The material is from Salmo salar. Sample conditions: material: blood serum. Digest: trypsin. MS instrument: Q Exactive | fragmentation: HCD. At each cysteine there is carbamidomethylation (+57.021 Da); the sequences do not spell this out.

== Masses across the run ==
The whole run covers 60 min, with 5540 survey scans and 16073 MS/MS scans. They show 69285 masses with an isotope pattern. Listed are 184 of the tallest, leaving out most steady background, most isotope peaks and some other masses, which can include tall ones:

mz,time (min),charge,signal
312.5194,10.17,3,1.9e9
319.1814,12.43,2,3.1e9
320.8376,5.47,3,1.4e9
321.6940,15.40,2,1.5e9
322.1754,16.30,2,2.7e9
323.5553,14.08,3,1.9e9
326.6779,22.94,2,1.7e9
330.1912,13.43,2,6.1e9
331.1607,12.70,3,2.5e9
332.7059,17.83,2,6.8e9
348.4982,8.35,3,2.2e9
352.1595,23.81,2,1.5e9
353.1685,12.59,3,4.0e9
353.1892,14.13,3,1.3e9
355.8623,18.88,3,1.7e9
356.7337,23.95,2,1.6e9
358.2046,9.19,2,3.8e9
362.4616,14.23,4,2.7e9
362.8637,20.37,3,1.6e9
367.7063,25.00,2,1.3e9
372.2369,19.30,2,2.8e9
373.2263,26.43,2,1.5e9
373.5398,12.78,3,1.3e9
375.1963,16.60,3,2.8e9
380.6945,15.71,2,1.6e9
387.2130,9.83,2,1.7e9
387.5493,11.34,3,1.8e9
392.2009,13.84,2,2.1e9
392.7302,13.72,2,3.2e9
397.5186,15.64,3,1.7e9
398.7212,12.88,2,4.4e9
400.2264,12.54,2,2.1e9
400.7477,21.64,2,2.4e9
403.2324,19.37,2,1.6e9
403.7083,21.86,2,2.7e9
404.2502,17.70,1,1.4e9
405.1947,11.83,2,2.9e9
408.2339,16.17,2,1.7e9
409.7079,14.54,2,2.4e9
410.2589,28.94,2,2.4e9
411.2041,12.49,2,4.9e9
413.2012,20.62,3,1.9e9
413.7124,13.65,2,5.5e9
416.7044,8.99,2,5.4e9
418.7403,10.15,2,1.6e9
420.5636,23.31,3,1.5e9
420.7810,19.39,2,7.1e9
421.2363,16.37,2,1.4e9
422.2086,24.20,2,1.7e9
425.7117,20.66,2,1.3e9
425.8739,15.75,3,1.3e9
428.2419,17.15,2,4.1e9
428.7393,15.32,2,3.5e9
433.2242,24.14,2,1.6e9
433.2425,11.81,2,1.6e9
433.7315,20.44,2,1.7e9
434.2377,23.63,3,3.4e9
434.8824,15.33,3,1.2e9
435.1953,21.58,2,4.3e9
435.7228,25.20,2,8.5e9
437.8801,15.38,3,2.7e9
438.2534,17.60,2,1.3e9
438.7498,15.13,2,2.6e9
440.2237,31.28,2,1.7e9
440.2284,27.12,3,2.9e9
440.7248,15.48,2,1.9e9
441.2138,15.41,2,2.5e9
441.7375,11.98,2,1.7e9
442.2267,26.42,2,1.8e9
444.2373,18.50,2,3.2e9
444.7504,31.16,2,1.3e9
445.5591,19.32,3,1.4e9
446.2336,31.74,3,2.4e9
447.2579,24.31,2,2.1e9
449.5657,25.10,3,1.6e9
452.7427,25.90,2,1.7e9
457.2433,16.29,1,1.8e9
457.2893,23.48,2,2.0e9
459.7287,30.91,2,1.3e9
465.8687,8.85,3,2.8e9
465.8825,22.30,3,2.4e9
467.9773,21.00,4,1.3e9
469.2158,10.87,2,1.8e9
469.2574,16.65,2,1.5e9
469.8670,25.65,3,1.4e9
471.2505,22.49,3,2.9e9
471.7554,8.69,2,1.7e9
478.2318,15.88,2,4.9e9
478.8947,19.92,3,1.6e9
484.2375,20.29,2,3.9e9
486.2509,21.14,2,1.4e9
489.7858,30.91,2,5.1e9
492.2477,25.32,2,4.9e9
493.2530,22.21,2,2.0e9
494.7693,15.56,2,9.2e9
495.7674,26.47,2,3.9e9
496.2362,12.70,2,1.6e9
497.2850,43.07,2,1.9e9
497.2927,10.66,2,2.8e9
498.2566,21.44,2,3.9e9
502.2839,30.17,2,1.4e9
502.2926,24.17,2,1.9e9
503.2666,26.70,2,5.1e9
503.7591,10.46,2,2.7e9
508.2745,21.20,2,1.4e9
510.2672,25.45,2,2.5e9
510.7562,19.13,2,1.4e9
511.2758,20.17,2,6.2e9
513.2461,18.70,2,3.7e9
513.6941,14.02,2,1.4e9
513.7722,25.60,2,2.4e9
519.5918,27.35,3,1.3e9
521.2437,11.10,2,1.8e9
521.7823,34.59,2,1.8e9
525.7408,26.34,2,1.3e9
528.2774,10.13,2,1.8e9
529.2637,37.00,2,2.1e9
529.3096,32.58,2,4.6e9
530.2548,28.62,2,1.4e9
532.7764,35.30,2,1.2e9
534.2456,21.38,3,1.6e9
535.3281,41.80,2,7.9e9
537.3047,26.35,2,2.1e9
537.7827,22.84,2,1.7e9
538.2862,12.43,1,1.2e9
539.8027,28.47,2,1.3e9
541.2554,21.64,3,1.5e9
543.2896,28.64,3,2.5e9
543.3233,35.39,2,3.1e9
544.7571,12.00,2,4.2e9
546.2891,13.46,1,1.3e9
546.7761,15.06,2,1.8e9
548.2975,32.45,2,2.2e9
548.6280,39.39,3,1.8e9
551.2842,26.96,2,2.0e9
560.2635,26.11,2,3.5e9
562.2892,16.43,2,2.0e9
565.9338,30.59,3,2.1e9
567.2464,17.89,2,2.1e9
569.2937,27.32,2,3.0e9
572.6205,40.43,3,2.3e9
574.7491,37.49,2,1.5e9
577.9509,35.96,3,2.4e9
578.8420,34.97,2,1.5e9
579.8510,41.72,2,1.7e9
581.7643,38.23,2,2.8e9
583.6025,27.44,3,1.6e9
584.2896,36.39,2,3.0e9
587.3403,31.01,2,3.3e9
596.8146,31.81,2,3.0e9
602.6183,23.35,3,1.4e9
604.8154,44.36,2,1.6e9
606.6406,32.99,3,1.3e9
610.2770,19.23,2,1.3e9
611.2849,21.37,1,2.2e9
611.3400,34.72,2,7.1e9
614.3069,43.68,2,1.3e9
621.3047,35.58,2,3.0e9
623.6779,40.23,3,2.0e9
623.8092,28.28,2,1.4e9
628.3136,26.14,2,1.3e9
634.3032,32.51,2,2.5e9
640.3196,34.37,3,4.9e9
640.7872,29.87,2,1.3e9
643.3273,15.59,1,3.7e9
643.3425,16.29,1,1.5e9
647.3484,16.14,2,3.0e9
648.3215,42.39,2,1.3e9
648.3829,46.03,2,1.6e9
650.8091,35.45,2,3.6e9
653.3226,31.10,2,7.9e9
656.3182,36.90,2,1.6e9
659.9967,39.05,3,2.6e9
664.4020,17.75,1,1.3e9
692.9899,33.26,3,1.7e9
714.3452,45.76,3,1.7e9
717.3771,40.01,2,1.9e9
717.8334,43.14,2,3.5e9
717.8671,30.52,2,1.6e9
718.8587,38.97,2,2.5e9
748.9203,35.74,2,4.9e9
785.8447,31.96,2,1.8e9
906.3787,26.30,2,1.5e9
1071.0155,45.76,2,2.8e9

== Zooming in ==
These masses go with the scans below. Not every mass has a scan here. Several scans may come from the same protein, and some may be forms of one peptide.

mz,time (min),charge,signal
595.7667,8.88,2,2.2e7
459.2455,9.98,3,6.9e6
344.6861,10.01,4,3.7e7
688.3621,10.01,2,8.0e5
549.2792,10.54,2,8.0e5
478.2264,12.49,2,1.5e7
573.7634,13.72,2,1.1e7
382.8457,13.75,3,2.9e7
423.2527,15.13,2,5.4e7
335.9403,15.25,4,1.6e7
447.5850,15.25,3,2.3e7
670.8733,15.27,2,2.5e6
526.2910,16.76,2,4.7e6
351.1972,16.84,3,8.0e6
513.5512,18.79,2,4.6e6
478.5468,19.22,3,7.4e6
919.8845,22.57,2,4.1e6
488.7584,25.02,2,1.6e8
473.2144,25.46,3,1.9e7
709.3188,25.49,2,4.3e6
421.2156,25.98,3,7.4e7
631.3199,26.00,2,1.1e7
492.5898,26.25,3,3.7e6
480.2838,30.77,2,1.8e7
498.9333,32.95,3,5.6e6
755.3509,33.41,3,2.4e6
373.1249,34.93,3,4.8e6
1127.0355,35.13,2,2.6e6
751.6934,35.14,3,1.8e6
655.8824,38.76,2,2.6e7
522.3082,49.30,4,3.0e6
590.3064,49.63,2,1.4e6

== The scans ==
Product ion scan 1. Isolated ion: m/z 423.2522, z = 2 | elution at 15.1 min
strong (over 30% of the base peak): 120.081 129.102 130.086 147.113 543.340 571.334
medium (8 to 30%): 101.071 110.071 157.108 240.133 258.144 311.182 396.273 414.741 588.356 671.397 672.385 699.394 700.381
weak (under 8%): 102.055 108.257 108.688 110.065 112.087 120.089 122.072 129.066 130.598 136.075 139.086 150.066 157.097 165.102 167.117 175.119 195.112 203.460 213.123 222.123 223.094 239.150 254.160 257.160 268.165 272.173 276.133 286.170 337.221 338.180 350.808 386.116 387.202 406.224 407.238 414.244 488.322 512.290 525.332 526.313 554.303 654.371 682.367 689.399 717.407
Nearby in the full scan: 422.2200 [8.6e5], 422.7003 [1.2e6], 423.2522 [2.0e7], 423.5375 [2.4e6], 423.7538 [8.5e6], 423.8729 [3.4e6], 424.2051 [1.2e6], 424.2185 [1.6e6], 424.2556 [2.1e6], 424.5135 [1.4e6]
Fragment assignments:
| m/z | ion |
|---|---|
| 147.113 | y1 +K |
| 268.165 | y4++ +LFQ |
| 689.399 | y6 +PG |
| 254.160 | b2 +RP |
| 311.182 | b3 +G |
| 571.334 | b5 +LF |
| 286.170 | b5++ |
| 699.394 | b6 +Q |
| 129.102 | y1-H2O |
| 130.086 | y1-NH3 |
| 257.160 | y2-H2O |
| 258.144 | y2-NH3 |
| 407.238 | b4-NH3 |
| 554.303 | b5-NH3 |
| 682.367 | b6-NH3 |
| 543.340 | a5 |
| 671.397 | a6 |
| 414.244 | p-H2O++ |
| 414.741 | p-NH3++ |
| 276.133 | internal-FQ |
| 101.071 | immonium Q |
| 112.087 | immonium R-NH3 |
| 120.081 | immonium F |
Likeliest peptide: RPGLFQK [0.95]

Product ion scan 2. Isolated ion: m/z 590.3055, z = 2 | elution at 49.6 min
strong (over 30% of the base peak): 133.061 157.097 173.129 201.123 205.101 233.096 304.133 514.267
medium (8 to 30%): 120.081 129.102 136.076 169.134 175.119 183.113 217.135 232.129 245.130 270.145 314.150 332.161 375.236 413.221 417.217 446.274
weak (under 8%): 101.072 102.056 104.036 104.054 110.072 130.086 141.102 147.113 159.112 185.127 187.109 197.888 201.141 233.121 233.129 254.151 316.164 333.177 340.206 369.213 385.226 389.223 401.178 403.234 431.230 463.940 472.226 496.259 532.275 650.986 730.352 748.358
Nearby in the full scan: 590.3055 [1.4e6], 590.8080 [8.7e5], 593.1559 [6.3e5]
Fragment assignments:
| m/z | ion |
|---|---|
| 133.061 | y1 +N |
| 232.129 | y2 +V |
| 333.177 | y3 +T |
| 233.096 | b2 +TM |
| 304.133 | b3 +A |
| 417.217 | b4 +L |
| 514.267 | b5 +P |
| 496.259 | b5-H2O |
| 205.101 | a2 |
| 389.223 | a4 |
| 159.112 | internal-SV-CO |
| 173.129 | internal-VT-CO |
| 183.113 | internal-VT-H2O |
| 185.127 | internal-AL |
| 187.109 | internal-SV |
| 201.123 | internal-VT |
| 217.135 | internal-PF-CO |
| 245.130 | internal-PF |
| 314.150 | internal-PFS-H2O |
| 332.161 | internal-PFS |
| 413.221 | internal-MALP |
| 431.230 | internal-PFSV |
| 532.275 | internal-PFSVT |
| 104.054 | immonium M |
| 120.081 | immonium F |
Likeliest peptide: TMALPFSVTVN [0.99]

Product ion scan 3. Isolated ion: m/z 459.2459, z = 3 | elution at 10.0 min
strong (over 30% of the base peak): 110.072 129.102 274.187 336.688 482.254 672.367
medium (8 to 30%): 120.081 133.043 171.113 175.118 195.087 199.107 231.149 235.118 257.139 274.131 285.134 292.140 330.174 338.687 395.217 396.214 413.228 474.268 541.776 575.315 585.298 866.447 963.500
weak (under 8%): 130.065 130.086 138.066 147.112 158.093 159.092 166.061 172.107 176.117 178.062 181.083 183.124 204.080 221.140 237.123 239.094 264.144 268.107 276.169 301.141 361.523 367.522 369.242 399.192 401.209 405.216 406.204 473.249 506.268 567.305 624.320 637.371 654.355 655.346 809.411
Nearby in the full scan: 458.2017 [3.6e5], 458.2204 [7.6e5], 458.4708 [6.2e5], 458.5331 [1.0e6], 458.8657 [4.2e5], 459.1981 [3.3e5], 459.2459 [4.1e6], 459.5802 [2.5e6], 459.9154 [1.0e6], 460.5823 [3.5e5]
Fragment assignments:
| m/z | ion |
|---|---|
| 175.118 | y1 +R |
| 274.187 | y2 +V |
| 474.268 | y4 +AE |
| 575.315 | y5 +T |
| 672.367 | y6 +P |
| 336.688 | y6++ |
| 405.216 | y7++ +H |
| 866.447 | y8 +G |
| 963.500 | y9 +P |
| 482.254 | y9++ |
| 367.522 | y10+++ +H |
| 624.320 | y11++ +F |
| 276.169 | b2 +KF |
| 413.228 | b3 +H |
| 567.305 | b5 +PG |
| 401.209 | b7++ +HP |
| 158.093 | y1-NH3 |
| 654.355 | y6-H2O |
| 655.346 | y6-NH3 |
| 396.214 | y7-H2O++ |
| 473.249 | y9-H2O++ |
| 541.776 | y10-H2O++ |
| 395.217 | b3-H2O |
| 171.113 | internal-PT-CO |
| 195.087 | internal-GH |
| 199.107 | internal-PT |
| 235.118 | internal-HP |
| 257.139 | internal-FH-CO |
| 285.134 | internal-FH |
| 292.140 | internal-HPG |
| 110.072 | immonium H |
| 120.081 | immonium F |
Likeliest peptide: KFHPGHPTAEVR [0.99]

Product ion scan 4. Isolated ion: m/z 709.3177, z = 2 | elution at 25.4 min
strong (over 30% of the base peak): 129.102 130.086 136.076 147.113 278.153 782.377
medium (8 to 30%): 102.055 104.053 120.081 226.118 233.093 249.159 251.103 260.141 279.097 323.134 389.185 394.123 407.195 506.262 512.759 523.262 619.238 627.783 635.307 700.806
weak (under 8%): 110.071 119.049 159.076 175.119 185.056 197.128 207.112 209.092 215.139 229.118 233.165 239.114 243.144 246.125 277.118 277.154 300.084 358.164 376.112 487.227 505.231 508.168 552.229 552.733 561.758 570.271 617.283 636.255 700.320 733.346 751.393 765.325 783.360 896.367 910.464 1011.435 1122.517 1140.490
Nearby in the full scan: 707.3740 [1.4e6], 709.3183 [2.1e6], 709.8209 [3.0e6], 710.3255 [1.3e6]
Fragment assignments:
| m/z | ion |
|---|---|
| 147.113 | y1 +K |
| 278.153 | y2 +M |
| 407.195 | y3 +E |
| 506.262 | y4 +V |
| 635.307 | y5 +E |
| 782.377 | y6 +F |
| 910.464 | y7 +K |
| 512.759 | y8++ +N |
| 570.271 | y9++ +D |
| 627.783 | y10++ +D |
| 279.097 | b2 +YD |
| 394.123 | b3 +D |
| 508.168 | b4 +N |
| 636.255 | b5 +K |
| 1011.435 | b8 +FEV |
| 1140.490 | b9 +E |
| 129.102 | y1-H2O |
| 130.086 | y1-NH3 |
| 260.141 | y2-H2O |
| 389.185 | y3-H2O |
| 1122.517 | y9-NH3 |
| 561.758 | y9-NH3++ |
| 376.112 | b3-H2O |
| 619.238 | b5-NH3 |
| 765.325 | b6-H2O |
| 251.103 | a2 |
| 700.320 | p-H2O++ |
| 700.806 | p-NH3++ |
| 229.118 | internal-EV |
| 243.144 | internal-NK |
| 277.118 | internal-FE |
| 505.231 | internal-FEVE |
| 102.055 | immonium E |
| 104.053 | immonium M |
| 120.081 | immonium F |
| 136.076 | immonium Y |
Likeliest peptide: YDDNKFEVEMK [0.99]

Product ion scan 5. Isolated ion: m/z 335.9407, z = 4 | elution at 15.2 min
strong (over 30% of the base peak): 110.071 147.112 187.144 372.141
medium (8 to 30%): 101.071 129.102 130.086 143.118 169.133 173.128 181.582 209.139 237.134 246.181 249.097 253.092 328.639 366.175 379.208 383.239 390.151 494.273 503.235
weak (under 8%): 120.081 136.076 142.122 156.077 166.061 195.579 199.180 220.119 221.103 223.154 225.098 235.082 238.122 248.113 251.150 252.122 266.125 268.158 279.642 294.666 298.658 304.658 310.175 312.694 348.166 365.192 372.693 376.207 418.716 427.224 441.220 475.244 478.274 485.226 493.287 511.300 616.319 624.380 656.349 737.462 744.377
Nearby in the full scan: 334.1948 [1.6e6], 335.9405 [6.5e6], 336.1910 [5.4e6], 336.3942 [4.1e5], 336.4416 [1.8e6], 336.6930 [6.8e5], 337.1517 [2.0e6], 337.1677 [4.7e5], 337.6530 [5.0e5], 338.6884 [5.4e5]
Fragment assignments:
| m/z | ion |
|---|---|
| 147.112 | y1 +K |
| 246.181 | y2 +V |
| 383.239 | y3 +H |
| 511.300 | y4 +Q |
| 624.380 | y5 +L |
| 312.694 | y5++ |
| 737.462 | y6 +L |
| 376.207 | y9+++ +HDH |
| 129.102 | y1-H2O |
| 130.086 | y1-NH3 |
| 493.287 | y4-H2O |
| 494.273 | y4-NH3 |
| 187.144 | a2 |
| 209.139 | internal-HV-CO |
| 223.154 | internal-LH-CO |
| 225.098 | internal-HD-CO |
| 237.134 | internal-HV |
| 251.150 | internal-LH |
| 253.092 | internal-HD |
| 266.125 | internal-QH |
| 365.192 | internal-QHV |
| 366.175 | internal-LHD |
| 379.208 | internal-LQH |
| 390.151 | internal-HDH |
| 478.274 | internal-LQHV |
| 503.235 | internal-LHDH |
| 101.071 | immonium Q |
| 110.071 | immonium H |
Likeliest peptide: TLHDHLLQHVK [0.99]

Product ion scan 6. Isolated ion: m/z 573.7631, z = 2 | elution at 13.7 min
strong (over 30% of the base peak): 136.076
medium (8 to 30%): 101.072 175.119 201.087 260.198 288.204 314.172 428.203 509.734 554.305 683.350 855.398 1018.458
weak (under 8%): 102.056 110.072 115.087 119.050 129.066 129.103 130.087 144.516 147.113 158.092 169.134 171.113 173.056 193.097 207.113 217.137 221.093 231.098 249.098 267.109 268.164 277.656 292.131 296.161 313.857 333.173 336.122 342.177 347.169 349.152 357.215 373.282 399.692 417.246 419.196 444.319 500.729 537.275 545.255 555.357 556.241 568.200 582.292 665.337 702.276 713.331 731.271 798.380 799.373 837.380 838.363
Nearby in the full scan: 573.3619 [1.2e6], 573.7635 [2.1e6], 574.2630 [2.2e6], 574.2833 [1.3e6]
Fragment assignments:
| m/z | ion |
|---|---|
| 175.119 | y1 +R |
| 288.204 | y2 +L |
| 417.246 | y3 +E |
| 554.305 | y4 +H |
| 683.350 | y5 +E |
| 342.177 | y5++ |
| 798.380 | y6 +D |
| 399.692 | y6++ |
| 855.398 | y7 +G |
| 428.203 | y7++ |
| 1018.458 | y8 +Y |
| 509.734 | y8++ |
| 545.255 | y9++ +A |
| 129.066 | b2 +GA |
| 292.131 | b3 +Y |
| 349.152 | b4 +G |
| 158.092 | y1-NH3 |
| 537.275 | y4-NH3 |
| 665.337 | y5-H2O |
| 333.173 | y5-H2O++ |
| 837.380 | y7-H2O |
| 419.196 | y7-H2O++ |
| 500.729 | y8-H2O++ |
| 101.072 | a2 |
| 173.056 | internal-GD |
| 193.097 | internal-YG-CO |
| 221.093 | internal-YG |
| 249.098 | internal-EH-H2O |
| 267.109 | internal-EH |
| 336.122 | internal-YGD |
| 102.056 | immonium E |
| 110.072 | immonium H |
| 136.076 | immonium Y |
Likeliest peptide: GAYGDEHELR [0.99]

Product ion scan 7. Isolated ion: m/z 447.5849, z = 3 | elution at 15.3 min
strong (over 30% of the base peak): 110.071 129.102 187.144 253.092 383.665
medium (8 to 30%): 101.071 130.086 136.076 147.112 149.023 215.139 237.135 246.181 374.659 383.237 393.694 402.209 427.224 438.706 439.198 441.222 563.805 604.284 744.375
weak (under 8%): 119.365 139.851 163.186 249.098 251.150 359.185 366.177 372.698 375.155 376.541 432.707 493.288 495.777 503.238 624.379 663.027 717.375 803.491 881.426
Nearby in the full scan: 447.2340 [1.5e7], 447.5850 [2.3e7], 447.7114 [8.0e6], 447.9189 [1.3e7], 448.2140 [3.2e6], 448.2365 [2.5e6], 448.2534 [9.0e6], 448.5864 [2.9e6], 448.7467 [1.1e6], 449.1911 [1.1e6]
The same neutral mass as scan 5, in a different charge state and at about the same time. Shared peaks include scan 5's y1, y2, y3 and y5.
Fragment assignments:
| m/z | ion |
|---|---|
| 147.112 | y1 +K |
| 246.181 | y2 +V |
| 383.237 | y3 +H |
| 624.379 | y5 +LQ |
| 563.805 | y9++ |
| 215.139 | b2 +TL |
| 604.284 | b5 +HDH |
| 717.375 | b6 +L |
| 359.185 | b6++ |
| 129.102 | y1-H2O |
| 130.086 | y1-NH3 |
| 493.288 | y4-H2O |
| 187.144 | a2 |
| 237.135 | internal-HV |
| 251.150 | internal-LH |
| 253.092 | internal-HD |
| 366.177 | internal-LHD |
| 503.238 | internal-LHDH |
| 101.071 | immonium Q |
| 110.071 | immonium H |
Likeliest peptide: TLHDHLLQHVK [0.99]

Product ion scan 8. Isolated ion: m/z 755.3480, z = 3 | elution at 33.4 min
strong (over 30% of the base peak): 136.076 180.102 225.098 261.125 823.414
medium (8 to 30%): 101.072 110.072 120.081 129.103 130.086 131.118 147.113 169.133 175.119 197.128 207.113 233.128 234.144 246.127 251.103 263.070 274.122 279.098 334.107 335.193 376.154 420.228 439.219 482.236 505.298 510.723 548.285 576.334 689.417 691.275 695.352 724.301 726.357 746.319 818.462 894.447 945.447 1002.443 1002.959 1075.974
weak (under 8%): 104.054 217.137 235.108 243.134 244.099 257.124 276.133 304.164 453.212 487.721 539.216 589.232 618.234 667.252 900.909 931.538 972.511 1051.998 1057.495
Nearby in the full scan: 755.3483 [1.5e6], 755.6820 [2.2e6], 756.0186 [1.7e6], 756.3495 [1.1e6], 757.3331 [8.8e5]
Fragment assignments:
| m/z | ion |
|---|---|
| 147.113 | y1 +K |
| 234.144 | y2 +S |
| 335.193 | y3 +T |
| 505.298 | y5 +GL |
| 576.334 | y6 +A |
| 689.417 | y7 +I |
| 818.462 | y8 +E |
| 931.538 | y9 +I |
| 1075.974 | y19++ |
| 261.125 | b2 +IM(ox) |
| 376.154 | b3 +D |
| 667.252 | b11++ |
| 129.103 | y1-H2O |
| 130.086 | y1-NH3 |
| 900.909 | y16-NH3++ |
| 197.128 | b2-CH4SO |
| 233.128 | a2 |
| 334.107 | internal-M(ox)DA |
| 101.072 | immonium Q |
| 104.054 | immonium M |
| 110.072 | immonium H |
Likeliest peptide: IM(ox)DAQMSHNCEIEIAGLTSK [0.99]

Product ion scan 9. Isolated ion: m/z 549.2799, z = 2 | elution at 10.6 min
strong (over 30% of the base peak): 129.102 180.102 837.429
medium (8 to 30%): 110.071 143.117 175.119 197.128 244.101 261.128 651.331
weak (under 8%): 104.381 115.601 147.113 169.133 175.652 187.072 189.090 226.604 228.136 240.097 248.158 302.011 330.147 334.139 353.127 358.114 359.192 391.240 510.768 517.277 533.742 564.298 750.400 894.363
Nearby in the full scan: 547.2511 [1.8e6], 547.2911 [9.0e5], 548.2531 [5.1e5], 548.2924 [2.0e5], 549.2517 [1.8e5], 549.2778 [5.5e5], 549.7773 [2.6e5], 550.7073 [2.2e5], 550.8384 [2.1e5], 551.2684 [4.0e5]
Fragment assignments:
| m/z | ion |
|---|---|
| 147.113 | y1 +K |
| 248.158 | y2 +T |
| 564.298 | y5 +STQ |
| 651.331 | y6 +S |
| 750.400 | y7 +V |
| 837.429 | y8 +S |
| 261.128 | b2 +LM(ox) |
| 129.102 | y1-H2O |
| 359.192 | y3-NH3 |
| 197.128 | b2-CH4SO |
| 330.147 | b3-H2O |
| 517.277 | p-CH4SO++ |
Likeliest peptide: LM(ox)SVSSTQTK [0.99]

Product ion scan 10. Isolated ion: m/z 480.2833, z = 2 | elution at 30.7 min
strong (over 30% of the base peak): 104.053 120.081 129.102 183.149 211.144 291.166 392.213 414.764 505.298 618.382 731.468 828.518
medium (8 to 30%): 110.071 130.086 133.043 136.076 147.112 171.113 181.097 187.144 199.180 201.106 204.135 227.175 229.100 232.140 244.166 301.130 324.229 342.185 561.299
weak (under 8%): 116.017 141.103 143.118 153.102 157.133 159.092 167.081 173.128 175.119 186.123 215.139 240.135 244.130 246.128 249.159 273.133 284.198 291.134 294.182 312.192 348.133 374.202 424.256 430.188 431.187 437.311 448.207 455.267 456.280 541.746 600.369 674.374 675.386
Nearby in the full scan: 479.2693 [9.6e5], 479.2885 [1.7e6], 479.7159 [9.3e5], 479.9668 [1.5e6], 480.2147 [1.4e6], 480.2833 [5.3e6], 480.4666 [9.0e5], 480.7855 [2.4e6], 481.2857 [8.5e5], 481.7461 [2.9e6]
Fragment assignments:
| m/z | ion |
|---|---|
| 147.112 | y1 +K |
| 204.135 | y2 +G |
| 291.166 | y3 +S |
| 392.213 | y4 +T |
| 505.298 | y5 +L |
| 618.382 | y6 +I |
| 731.468 | y7 +I |
| 828.518 | y8 +P |
| 414.764 | y8++ |
| 229.100 | b2 +MP |
| 342.185 | b3 +I |
| 455.267 | b4 +I |
| 129.102 | y1-H2O |
| 130.086 | y1-NH3 |
| 186.123 | y2-H2O |
| 374.202 | y4-H2O |
| 600.369 | y6-H2O |
| 201.106 | a2 |
| 183.149 | internal-PI-CO |
| 187.144 | internal-LT-CO |
| 199.180 | internal-II-CO |
| 211.144 | internal-PI |
| 215.139 | internal-LT |
| 227.175 | internal-II |
| 324.229 | internal-PII |
| 437.311 | internal-PIIL |
| 104.053 | immonium M |
Likeliest peptide: MPIILTSGK [0.99]

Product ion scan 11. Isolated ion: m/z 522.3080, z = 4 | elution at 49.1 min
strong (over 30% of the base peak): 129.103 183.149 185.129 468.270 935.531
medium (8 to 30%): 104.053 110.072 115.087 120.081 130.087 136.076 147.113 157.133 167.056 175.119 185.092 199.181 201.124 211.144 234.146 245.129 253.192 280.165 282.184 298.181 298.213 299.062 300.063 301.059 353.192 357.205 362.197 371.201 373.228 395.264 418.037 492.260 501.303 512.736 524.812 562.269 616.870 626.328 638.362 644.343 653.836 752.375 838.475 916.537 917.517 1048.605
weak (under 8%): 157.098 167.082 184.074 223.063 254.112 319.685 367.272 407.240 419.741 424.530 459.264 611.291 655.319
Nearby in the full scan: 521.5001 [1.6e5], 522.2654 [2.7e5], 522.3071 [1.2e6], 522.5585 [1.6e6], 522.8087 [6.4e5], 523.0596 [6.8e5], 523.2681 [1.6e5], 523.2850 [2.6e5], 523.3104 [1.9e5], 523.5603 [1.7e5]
Fragment assignments:
| m/z | ion |
|---|---|
| 147.113 | y1 +K |
| 234.146 | y2 +S |
| 501.303 | y5 +GPL |
| 638.362 | y6 +H |
| 319.685 | y6++ |
| 838.475 | y8 +SL |
| 419.741 | y8++ |
| 280.165 | y8+++ |
| 935.531 | y9 +P |
| 468.270 | y9++ |
| 1048.605 | y10 +L |
| 524.812 | y10++ |
| 616.870 | y12++ +AL |
| 373.228 | b3 +MKL |
| 644.343 | b6 +PSS |
| 371.201 | b7++ +P |
| 129.103 | y1-H2O |
| 130.087 | y1-NH3 |
| 917.517 | y9-H2O |
| 459.264 | y9-H2O++ |
| 626.328 | b6-H2O |
| 362.197 | b7-H2O++ |
| 157.098 | internal-PS-CO |
| 157.133 | internal-LA-CO |
| 167.082 | internal-PS-H2O |
| 183.149 | internal-LP-CO |
| 185.092 | internal-PS |
| 185.129 | internal-LA |
| 201.124 | internal-SL |
| 211.144 | internal-LP |
| 282.184 | internal-PLA |
| 298.213 | internal-LAL |
| 395.264 | internal-PLAL |
| 492.260 | internal-PSLHG |
| 104.053 | immonium M |
| 110.072 | immonium H |
Likeliest peptide: MKLPSSPLALLPSLHGPLSK [0.99]

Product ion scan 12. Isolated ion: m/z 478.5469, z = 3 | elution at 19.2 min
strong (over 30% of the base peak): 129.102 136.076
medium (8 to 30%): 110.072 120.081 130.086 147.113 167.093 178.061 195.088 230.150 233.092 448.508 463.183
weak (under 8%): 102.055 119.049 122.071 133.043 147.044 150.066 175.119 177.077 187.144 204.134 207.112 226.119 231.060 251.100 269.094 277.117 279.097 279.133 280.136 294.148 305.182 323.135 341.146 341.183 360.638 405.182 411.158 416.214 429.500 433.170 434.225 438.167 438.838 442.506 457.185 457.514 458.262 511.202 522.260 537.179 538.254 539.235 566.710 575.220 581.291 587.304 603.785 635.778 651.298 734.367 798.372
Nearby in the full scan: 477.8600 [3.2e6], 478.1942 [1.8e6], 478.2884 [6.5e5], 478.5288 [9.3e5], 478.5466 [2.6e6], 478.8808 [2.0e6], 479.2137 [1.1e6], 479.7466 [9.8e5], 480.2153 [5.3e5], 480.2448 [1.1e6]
Relative to scan 4, the neutral mass is about 16.00 Da heavier. The peaks in common include that scan's b2 and y1. Moved by the same mass, divided by the ion's charge: that scan's y2 to 294.148, y4 to 522.260, y5 to 651.298, y6 to 798.372, y10++ to 635.778.
Fragment assignments:
| m/z | ion |
|---|---|
| 147.113 | y1 +K |
| 294.148 | y2 +M(ox) |
| 522.260 | y4 +VE |
| 651.298 | y5 +E |
| 798.372 | y6 +F |
| 635.778 | y10++ |
| 279.097 | b2 +YD |
| 129.102 | y1-H2O |
| 130.086 | y1-NH3 |
| 230.150 | y2-CH4SO |
| 405.182 | y3-H2O |
| 458.262 | y4-CH4SO |
| 587.304 | y5-CH4SO |
| 734.367 | y6-CH4SO |
| 603.785 | y10-CH4SO++ |
| 251.100 | a2 |
| 102.055 | immonium E |
| 120.081 | immonium F |
| 136.076 | immonium Y |
Likeliest peptide: YDDNKFEVEM(ox)K [0.99]

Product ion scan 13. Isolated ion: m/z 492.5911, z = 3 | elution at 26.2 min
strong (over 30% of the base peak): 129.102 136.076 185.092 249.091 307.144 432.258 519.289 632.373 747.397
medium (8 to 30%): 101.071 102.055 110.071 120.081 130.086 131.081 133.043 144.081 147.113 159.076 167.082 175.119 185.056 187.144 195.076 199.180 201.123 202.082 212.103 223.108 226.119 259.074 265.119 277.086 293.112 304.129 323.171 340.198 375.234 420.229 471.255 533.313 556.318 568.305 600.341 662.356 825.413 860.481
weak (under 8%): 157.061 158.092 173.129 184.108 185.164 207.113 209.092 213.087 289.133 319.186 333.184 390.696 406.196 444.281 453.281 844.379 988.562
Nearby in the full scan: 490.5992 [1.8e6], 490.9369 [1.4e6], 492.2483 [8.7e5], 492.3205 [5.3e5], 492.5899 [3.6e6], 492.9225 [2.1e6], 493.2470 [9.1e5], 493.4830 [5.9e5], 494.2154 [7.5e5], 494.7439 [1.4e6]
Fragment assignments:
| m/z | ion |
|---|---|
| 175.119 | y1 +R |
| 375.234 | y3 +SL |
| 432.258 | y4 +G |
| 519.289 | y5 +S |
| 632.373 | y6 +L |
| 747.397 | y7 +D |
| 860.481 | y8 +L |
| 600.341 | y11++ +PNK |
| 277.086 | b2 +M(ox)E |
| 844.379 | b7 |
| 158.092 | y1-NH3 |
| 213.087 | b2-CH4SO |
| 259.074 | b2-H2O |
| 249.091 | a2 |
| 471.255 | p-CH4SO+++ |
| 340.198 | internal-PNK |
| 453.281 | internal-PNKL |
| 568.305 | internal-PNKLD |
| 102.055 | immonium E |
Likeliest peptide: M(ox)EPNKLDLSGSLR [0.99]
Likely interfering peptide: ASYELLCK/2 at m/z 492.25, with y1 147.113, b2 159.076, y2 307.144, y3 420.229, y4 533.313, y5 662.356, y6 825.413

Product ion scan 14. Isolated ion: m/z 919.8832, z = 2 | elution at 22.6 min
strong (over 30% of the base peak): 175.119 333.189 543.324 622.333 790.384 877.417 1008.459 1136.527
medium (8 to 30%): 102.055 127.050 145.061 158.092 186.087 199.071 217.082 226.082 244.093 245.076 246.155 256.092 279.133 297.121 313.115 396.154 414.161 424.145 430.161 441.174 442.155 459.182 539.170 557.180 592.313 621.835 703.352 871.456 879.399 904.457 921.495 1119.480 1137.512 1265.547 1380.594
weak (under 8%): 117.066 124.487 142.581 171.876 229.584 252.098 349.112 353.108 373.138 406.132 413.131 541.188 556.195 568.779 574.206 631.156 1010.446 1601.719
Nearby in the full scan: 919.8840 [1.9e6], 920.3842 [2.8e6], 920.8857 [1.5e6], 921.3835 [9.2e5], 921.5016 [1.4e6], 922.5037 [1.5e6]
Fragment assignments:
| m/z | ion |
|---|---|
| 175.119 | y1 +R |
| 246.155 | y2 +A |
| 333.189 | y3 +S |
| 543.324 | y5 +PL |
| 703.352 | y6 +C |
| 790.384 | y7 +S |
| 877.417 | y8 +S |
| 1008.459 | y9 +M |
| 1136.527 | y10 +Q |
| 1265.547 | y11 +E |
| 1380.594 | y12 +D |
| 145.061 | b2 +GS |
| 459.182 | b5 +ENA |
| 574.206 | b6 +D |
| 158.092 | y1-NH3 |
| 1119.480 | y10-NH3 |
| 127.050 | b2-H2O |
| 256.092 | b3-H2O |
| 441.174 | b5-H2O |
| 442.155 | b5-NH3 |
| 556.195 | b6-H2O |
| 557.180 | b6-NH3 |
| 117.066 | a2 |
| 186.087 | internal-NA |
| 199.071 | internal-SE-H2O |
| 217.082 | internal-SE |
| 226.082 | internal-EN-H2O |
| 244.093 | internal-EN |
| 245.076 | internal-DE |
| 102.055 | immonium E |
Likeliest peptide: GSENADEQMSSCPLSAR [0.99]

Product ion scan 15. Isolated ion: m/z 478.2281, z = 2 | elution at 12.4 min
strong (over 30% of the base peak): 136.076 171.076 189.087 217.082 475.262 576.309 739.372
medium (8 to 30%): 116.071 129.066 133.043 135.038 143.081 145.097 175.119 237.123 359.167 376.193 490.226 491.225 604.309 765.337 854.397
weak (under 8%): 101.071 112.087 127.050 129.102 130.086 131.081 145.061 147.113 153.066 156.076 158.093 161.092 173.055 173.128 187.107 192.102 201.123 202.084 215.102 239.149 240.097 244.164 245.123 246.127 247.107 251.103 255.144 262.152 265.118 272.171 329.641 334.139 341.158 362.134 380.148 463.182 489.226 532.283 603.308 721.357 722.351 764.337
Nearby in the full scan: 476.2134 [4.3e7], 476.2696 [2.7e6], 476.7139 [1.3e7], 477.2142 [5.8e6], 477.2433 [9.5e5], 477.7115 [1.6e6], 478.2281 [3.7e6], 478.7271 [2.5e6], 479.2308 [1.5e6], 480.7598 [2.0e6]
Fragment assignments:
| m/z | ion |
|---|---|
| 175.119 | y1 +R |
| 262.152 | y2 +S |
| 376.193 | y3 +N |
| 475.262 | y4 +V |
| 576.309 | y5 +T |
| 739.372 | y6 +Y |
| 854.397 | y7 +D |
| 217.082 | b2 +TD |
| 380.148 | b3 +Y |
| 158.093 | y1-NH3 |
| 245.123 | y2-NH3 |
| 359.167 | y3-NH3 |
| 721.357 | y6-H2O |
| 722.351 | y6-NH3 |
| 362.134 | b3-H2O |
| 463.182 | b4-H2O |
| 189.087 | a2 |
| 173.128 | internal-TV-CO |
| 201.123 | internal-TV |
| 202.084 | internal-NS |
| 237.123 | internal-YT-CO |
| 247.107 | internal-YT-H2O |
| 265.118 | internal-YT |
| 112.087 | immonium R-NH3 |
| 136.076 | immonium Y |
Likeliest peptide: TDYTVNSR [0.99]

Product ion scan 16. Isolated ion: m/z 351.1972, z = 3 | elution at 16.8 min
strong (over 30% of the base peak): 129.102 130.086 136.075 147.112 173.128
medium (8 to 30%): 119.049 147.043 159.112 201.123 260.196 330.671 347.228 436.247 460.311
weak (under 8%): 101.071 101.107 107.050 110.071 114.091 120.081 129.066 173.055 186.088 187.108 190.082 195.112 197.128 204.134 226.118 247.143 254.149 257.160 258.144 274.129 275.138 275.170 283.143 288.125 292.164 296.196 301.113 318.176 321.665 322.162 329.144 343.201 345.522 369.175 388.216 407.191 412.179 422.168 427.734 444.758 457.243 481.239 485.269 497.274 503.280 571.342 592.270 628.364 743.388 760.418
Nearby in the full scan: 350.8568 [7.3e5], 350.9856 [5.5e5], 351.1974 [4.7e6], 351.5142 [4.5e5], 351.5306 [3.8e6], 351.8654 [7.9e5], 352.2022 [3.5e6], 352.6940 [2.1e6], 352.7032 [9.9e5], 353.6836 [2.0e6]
Fragment assignments:
| m/z | ion |
|---|---|
| 147.112 | y1 +K |
| 260.196 | y2 +L |
| 347.228 | y3 +S |
| 460.311 | y4 +L |
| 760.418 | y7 +DGQ |
| 444.758 | y8++ +K |
| 292.164 | b2 +YK |
| 407.191 | b3 +D |
| 592.270 | b5 +GQ |
| 129.102 | y1-H2O |
| 130.086 | y1-NH3 |
| 571.342 | y5-NH3 |
| 628.364 | y6-NH3 |
| 743.388 | y7-NH3 |
| 436.247 | y8-NH3++ |
| 275.138 | b2-NH3 |
| 288.125 | b5-NH3++ |
| 345.522 | p-NH3+++ |
| 173.055 | internal-DG |
| 173.128 | internal-LS-CO |
| 186.088 | internal-GQ |
| 201.123 | internal-LS |
| 301.113 | internal-DGQ |
| 101.071 | immonium Q |
| 101.107 | immonium K |
| 136.075 | immonium Y |
Likeliest peptide: YKDGQLSLK [0.99]

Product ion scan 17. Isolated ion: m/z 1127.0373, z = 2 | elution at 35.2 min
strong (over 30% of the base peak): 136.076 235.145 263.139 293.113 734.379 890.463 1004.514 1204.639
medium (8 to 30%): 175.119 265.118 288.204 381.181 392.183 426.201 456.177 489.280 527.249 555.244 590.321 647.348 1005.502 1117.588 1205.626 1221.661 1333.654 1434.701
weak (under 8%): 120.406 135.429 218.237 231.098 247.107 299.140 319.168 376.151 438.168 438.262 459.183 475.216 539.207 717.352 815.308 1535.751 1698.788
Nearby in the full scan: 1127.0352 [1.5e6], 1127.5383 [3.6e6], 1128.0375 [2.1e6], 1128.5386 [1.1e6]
Fragment assignments:
| m/z | ion |
|---|---|
| 175.119 | y1 +R |
| 288.204 | y2 +L |
| 489.280 | y4 +SN |
| 590.321 | y5 +T |
| 647.348 | y6 +G |
| 734.379 | y7 +S |
| 890.463 | y9 +GV |
| 1004.514 | y10 +N |
| 1117.588 | y11 +I |
| 1204.639 | y12 +S |
| 1333.654 | y13 +E |
| 1434.701 | y14 +T |
| 1535.751 | y15 +T |
| 263.139 | b2 +YV |
| 426.201 | b3 +Y |
| 555.244 | b4 +E |
| 717.352 | y7-NH3 |
| 235.145 | a2 |
| 527.249 | a4 |
| 231.098 | internal-TE |
| 247.107 | internal-YT-H2O |
| 265.118 | internal-YT |
| 293.113 | internal-YE |
| 392.183 | internal-VYE |
| 438.168 | internal-YEY-H2O |
| 456.177 | internal-YEY |
| 136.076 | immonium Y |
Likeliest peptide: YVYEYTTESINGVSGTSNLR [0.99]

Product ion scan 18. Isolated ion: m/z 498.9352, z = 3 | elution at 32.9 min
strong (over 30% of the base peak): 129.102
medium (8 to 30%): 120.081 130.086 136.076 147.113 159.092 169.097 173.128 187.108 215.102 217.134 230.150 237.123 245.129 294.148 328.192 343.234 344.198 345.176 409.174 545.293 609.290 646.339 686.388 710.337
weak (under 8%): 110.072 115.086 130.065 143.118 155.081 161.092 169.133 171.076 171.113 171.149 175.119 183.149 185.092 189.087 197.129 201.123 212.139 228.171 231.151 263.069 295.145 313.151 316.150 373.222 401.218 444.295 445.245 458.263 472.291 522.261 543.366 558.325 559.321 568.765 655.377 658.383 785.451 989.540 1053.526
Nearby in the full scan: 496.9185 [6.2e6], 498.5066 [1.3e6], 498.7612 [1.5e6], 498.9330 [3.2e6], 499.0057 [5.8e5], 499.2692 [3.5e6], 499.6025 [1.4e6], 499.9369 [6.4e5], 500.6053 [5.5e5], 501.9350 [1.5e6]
Fragment assignments:
| m/z | ion |
|---|---|
| 147.113 | y1 +K |
| 294.148 | y2 +M(ox) |
| 409.174 | y3 +D |
| 522.261 | y4 +I |
| 609.290 | y5 +S |
| 710.337 | y6 +T |
| 1053.526 | y9 +PFV |
| 215.102 | b2 +VD |
| 686.388 | b6 |
| 785.451 | b7 +V |
| 129.102 | y1-H2O |
| 130.086 | y1-NH3 |
| 230.150 | y2-CH4SO |
| 345.176 | y3-CH4SO |
| 458.263 | y4-CH4SO |
| 545.293 | y5-CH4SO |
| 646.339 | y6-CH4SO |
| 187.108 | a2 |
| 316.150 | internal-SID |
| 344.198 | internal-PFV |
| 373.222 | internal-KPF |
| 445.245 | internal-PFVT |
| 472.291 | internal-VKPF |
| 120.081 | immonium F |
| 231.151 | y2-CH4SO iso1 |
Likeliest peptide: VDVKPFVTSIDM(ox)K [0.99]

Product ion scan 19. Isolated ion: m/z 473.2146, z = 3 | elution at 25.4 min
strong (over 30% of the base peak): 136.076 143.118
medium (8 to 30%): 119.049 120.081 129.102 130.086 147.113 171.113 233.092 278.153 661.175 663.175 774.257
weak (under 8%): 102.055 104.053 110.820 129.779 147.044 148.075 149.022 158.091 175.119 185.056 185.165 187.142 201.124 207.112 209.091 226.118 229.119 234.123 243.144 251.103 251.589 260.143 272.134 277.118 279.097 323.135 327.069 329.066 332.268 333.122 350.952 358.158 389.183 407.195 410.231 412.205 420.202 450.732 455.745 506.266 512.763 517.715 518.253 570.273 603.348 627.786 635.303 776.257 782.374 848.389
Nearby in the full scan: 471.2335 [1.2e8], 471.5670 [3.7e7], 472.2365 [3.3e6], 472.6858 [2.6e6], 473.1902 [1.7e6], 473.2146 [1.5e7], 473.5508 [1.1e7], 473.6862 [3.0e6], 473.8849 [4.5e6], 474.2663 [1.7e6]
Same neutral mass as scan 4, in a different charge state and at about the same time. The peaks in common include scan 4's y2, y3, y4, y5, y6, y8++, y9++ and y10++.
Fragment assignments:
| m/z | ion |
|---|---|
| 147.113 | y1 +K |
| 278.153 | y2 +M |
| 407.195 | y3 +E |
| 506.266 | y4 +V |
| 635.303 | y5 +E |
| 782.374 | y6 +F |
| 512.763 | y8++ +NK |
| 570.273 | y9++ +D |
| 627.786 | y10++ +D |
| 279.097 | b2 +YD |
| 129.102 | y1-H2O |
| 130.086 | y1-NH3 |
| 260.143 | y2-H2O |
| 389.183 | y3-H2O |
| 251.103 | a2 |
| 201.124 | internal-EV-CO |
| 229.119 | internal-EV |
| 243.144 | internal-NK |
| 277.118 | internal-FE |
| 358.158 | internal-EVE |
| 102.055 | immonium E |
| 104.053 | immonium M |
| 120.081 | immonium F |
| 136.076 | immonium Y |
Likeliest peptide: YDDNKFEVEMK [0.99]

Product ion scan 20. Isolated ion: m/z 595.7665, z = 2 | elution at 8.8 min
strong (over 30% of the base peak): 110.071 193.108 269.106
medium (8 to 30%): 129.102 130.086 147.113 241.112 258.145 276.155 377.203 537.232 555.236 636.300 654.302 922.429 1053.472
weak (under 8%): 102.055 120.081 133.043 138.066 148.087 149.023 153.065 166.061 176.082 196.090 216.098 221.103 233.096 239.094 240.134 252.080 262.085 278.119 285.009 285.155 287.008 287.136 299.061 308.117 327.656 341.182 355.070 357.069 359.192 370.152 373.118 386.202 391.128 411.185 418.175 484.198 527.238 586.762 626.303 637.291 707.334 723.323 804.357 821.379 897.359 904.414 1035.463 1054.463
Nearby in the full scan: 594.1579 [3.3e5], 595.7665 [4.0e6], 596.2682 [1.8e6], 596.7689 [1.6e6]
Fragment assignments:
| m/z | ion |
|---|---|
| 147.113 | y1 +K |
| 276.155 | y2 +E |
| 377.203 | y3 +T |
| 537.232 | y4 +C |
| 636.300 | y5 +V |
| 707.334 | y6 +A |
| 821.379 | y7 +N |
| 922.429 | y8 +T |
| 1053.472 | y9 +M |
| 527.238 | y9++ |
| 269.106 | b2 +HM |
| 370.152 | b3 +T |
| 484.198 | b4 +N |
| 555.236 | b5 +A |
| 278.119 | b5++ |
| 654.302 | b6 +V |
| 327.656 | b6++ |
| 129.102 | y1-H2O |
| 130.086 | y1-NH3 |
| 258.145 | y2-H2O |
| 359.192 | y3-H2O |
| 804.357 | y7-NH3 |
| 904.414 | y8-H2O |
| 1035.463 | y9-H2O |
| 897.359 | b8-H2O |
| 241.112 | a2 |
| 626.303 | a6 |
| 586.762 | p-H2O++ |
| 216.098 | internal-TN |
| 233.096 | internal-MT |
| 262.085 | internal-CT |
| 285.155 | internal-NAV |
| 287.136 | internal-TNA |
| 373.118 | internal-CTE-H2O |
| 386.202 | internal-TNAV |
| 391.128 | internal-CTE |
| 418.175 | internal-MTNA |
| 102.055 | immonium E |
| 110.071 | immonium H |
| 133.043 | immonium C(cam) |
Likeliest peptide: HMTNAVCTEK [0.99]

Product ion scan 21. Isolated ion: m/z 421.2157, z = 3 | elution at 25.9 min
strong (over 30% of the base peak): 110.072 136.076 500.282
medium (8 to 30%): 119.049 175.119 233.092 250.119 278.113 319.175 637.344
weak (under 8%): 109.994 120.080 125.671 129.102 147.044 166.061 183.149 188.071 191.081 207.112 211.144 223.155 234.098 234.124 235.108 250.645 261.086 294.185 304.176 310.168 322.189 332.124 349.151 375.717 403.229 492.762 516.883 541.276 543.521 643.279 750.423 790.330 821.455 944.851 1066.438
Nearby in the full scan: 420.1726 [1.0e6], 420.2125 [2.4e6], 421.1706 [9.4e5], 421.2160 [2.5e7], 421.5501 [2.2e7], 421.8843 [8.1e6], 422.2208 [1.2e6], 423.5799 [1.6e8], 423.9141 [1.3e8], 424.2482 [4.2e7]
Fragment assignments:
| m/z | ion |
|---|---|
| 175.119 | y1 +R |
| 403.229 | y3 +LD |
| 500.282 | y4 +P |
| 250.645 | y4++ |
| 637.344 | y5 +H |
| 319.175 | y5++ |
| 750.423 | y6 +I |
| 375.717 | y6++ |
| 821.455 | y7 +A |
| 492.762 | y8++ +Y |
| 278.113 | b2 +YN |
| 310.168 | y5-H2O++ |
| 541.276 | y9-NH3++ |
| 261.086 | b2-NH3 |
| 250.119 | a2 |
| 183.149 | internal-PL-CO |
| 207.112 | internal-YA-CO |
| 211.144 | internal-PL |
| 235.108 | internal-YA |
| 322.189 | internal-AIH |
| 349.151 | internal-NYA |
| 110.072 | immonium H |
| 136.076 | immonium Y |
Likeliest peptide: YNYAIHPLDR [0.99]

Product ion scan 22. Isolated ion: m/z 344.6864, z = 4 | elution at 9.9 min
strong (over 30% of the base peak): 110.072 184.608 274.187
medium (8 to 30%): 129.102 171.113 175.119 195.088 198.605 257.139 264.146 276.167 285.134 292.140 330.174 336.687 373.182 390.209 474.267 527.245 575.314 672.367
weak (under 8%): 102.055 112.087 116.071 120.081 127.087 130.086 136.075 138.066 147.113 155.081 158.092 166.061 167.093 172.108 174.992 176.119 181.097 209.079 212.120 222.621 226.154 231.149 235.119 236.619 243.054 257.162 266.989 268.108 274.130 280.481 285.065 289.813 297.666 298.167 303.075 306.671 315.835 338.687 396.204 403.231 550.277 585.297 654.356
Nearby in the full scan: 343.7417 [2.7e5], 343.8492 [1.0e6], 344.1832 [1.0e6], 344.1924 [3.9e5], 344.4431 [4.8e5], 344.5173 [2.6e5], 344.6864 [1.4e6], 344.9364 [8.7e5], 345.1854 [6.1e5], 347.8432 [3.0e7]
The same neutral mass as scan 3, in a different charge state and at about the same time. Recurring here: scan 3's b2, y1, y2, y4, y5, y6 and y6++.
Fragment assignments:
| m/z | ion |
|---|---|
| 175.119 | y1 +R |
| 274.187 | y2 +V |
| 403.231 | y3 +E |
| 474.267 | y4 +A |
| 575.314 | y5 +T |
| 672.367 | y6 +P |
| 336.687 | y6++ |
| 276.167 | b2 +KF |
| 158.092 | y1-NH3 |
| 257.162 | y2-NH3 |
| 654.356 | y6-H2O |
| 396.204 | b3-NH3 |
| 198.605 | b3-NH3++ |
| 550.277 | b5-NH3 |
| 127.087 | internal-PG-CO |
| 155.081 | internal-PG |
| 167.093 | internal-GH-CO |
| 195.088 | internal-GH |
| 235.119 | internal-HP |
| 257.139 | internal-FH-CO |
| 285.134 | internal-FH |
| 292.140 | internal-HPG |
| 102.055 | immonium E |
| 110.072 | immonium H |
| 112.087 | immonium R-NH3 |
| 120.081 | immonium F |
Likeliest peptide: KFHPGHPTAEVR [0.99]

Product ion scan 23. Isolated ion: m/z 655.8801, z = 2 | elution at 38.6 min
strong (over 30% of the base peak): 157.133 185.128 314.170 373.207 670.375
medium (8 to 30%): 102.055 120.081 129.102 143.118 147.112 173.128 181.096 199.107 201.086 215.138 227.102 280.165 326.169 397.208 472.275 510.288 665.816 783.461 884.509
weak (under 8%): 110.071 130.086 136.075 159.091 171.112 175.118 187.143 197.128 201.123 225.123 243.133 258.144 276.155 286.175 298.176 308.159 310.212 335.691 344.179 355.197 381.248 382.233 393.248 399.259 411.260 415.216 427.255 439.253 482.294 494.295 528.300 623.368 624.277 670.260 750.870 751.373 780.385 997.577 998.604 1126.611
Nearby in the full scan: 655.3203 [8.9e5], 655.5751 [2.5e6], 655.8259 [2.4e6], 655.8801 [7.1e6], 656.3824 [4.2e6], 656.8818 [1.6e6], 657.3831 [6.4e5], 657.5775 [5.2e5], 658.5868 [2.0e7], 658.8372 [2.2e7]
Fragment assignments:
| m/z | ion |
|---|---|
| 147.112 | y1 +K |
| 276.155 | y2 +E |
| 373.207 | y3 +P |
| 472.275 | y4 +V |
| 670.375 | y6 +PT |
| 335.691 | y6++ |
| 783.461 | y7 +L |
| 884.509 | y8 +T |
| 185.128 | b2 +LA |
| 314.170 | b3 +E |
| 427.255 | b4 +L |
| 528.300 | b5 +T |
| 129.102 | y1-H2O |
| 130.086 | y1-NH3 |
| 258.144 | y2-H2O |
| 355.197 | y3-H2O |
| 510.288 | b5-H2O |
| 623.368 | b6-H2O |
| 157.133 | a2 |
| 286.175 | a3 |
| 399.259 | a4 |
| 171.112 | internal-PT-CO |
| 173.128 | internal-TV-CO |
| 181.096 | internal-PT-H2O |
| 187.143 | internal-LT-CO |
| 197.128 | internal-VP |
| 199.107 | internal-PT |
| 201.086 | internal-AE |
| 201.123 | internal-TV |
| 215.138 | internal-LT |
| 225.123 | internal-EL-H2O |
| 227.102 | internal-PE |
| 243.133 | internal-EL |
| 280.165 | internal-PTV-H2O |
| 298.176 | internal-PTV |
| 308.159 | internal-VPE-H2O |
| 326.169 | internal-VPE |
| 344.179 | internal-ELT |
| 411.260 | internal-LPTV |
| 415.216 | internal-AELT |
| 102.055 | immonium E |
Likeliest peptide: LAELTLPTVPEK [0.99]

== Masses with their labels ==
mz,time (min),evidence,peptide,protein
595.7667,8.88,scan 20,HMTNAVCTEK,apoba
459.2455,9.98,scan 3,KFHPGHPTAEVR,apoba
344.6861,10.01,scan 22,KFHPGHPTAEVR,apoba
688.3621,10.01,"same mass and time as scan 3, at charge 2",KFHPGHPTAEVR,apoba
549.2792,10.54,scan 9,LM(ox)SVSSTQTK,apoba
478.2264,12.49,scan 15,TDYTVNSR,apoba
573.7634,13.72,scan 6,GAYGDEHELR,apoba
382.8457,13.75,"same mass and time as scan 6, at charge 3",GAYGDEHELR,apoba
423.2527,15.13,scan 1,RPGLFQK,apoba
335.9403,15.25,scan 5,TLHDHLLQHVK,GDH/6PGL endoplasmic bifunctional protein (A0A1S3P282)
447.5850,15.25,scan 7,TLHDHLLQHVK,GDH/6PGL endoplasmic bifunctional protein (A0A1S3P282)
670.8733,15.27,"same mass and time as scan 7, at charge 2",TLHDHLLQHVK,GDH/6PGL endoplasmic bifunctional protein (A0A1S3P282)
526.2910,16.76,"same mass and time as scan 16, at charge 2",YKDGQLSLK,apoba
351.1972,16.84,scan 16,YKDGQLSLK,apoba
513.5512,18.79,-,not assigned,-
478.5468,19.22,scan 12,YDDNKFEVEM(ox)K,apoba
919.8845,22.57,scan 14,GSENADEQMSSCPLSAR,apoba
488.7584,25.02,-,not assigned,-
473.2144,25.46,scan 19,YDDNKFEVEMK,apoba
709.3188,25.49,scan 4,YDDNKFEVEMK,apoba
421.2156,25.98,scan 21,YNYAIHPLDR,apoba
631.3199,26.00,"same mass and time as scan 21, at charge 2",YNYAIHPLDR,apoba
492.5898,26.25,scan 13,M(ox)EPNKLDLSGSLR,apoba
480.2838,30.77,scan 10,MPIILTSGK,GDH/6PGL endoplasmic bifunctional protein (A0A1S3P282)
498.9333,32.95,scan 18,VDVKPFVTSIDM(ox)K,apoba
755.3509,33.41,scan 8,IM(ox)DAQMSHNCEIEIAGLTSK,apoba
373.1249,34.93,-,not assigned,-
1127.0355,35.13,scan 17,YVYEYTTESINGVSGTSNLR,apoba
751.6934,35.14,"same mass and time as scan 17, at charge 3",YVYEYTTESINGVSGTSNLR,apoba
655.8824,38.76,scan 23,LAELTLPTVPEK,apoba
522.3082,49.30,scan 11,MKLPSSPLALLPSLHGPLSK,apoba
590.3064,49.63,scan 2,TMALPFSVTVN,apoba

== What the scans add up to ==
- Scans 1, 2, 3, 4, 6, 8, 9, 11, 12, 13, 14, 15, 16, 17, 18, 19, 20, 21, 22 and 23: 17 peptides of Apolipoprotein B-100 (apoba, A0A1S3SQ44). These scans cover residues 21-37, 44-63, 177-184, 206-225, 243-252, 332-338, 439-450, 921-930, 1150-1160, 1226-1237, 1464-1473, 1524-1532, 1747-1759, 1777-1799, 1821-1840 and 1860-1870 of its 4369 residues.
- Scans 5, 7 and 10: 2 peptides of GDH/6PGL endoplasmic bifunctional protein (LOC106582765, A0A1S3P282). These scans cover residues 360-368 and 639-649 of its 795 residues.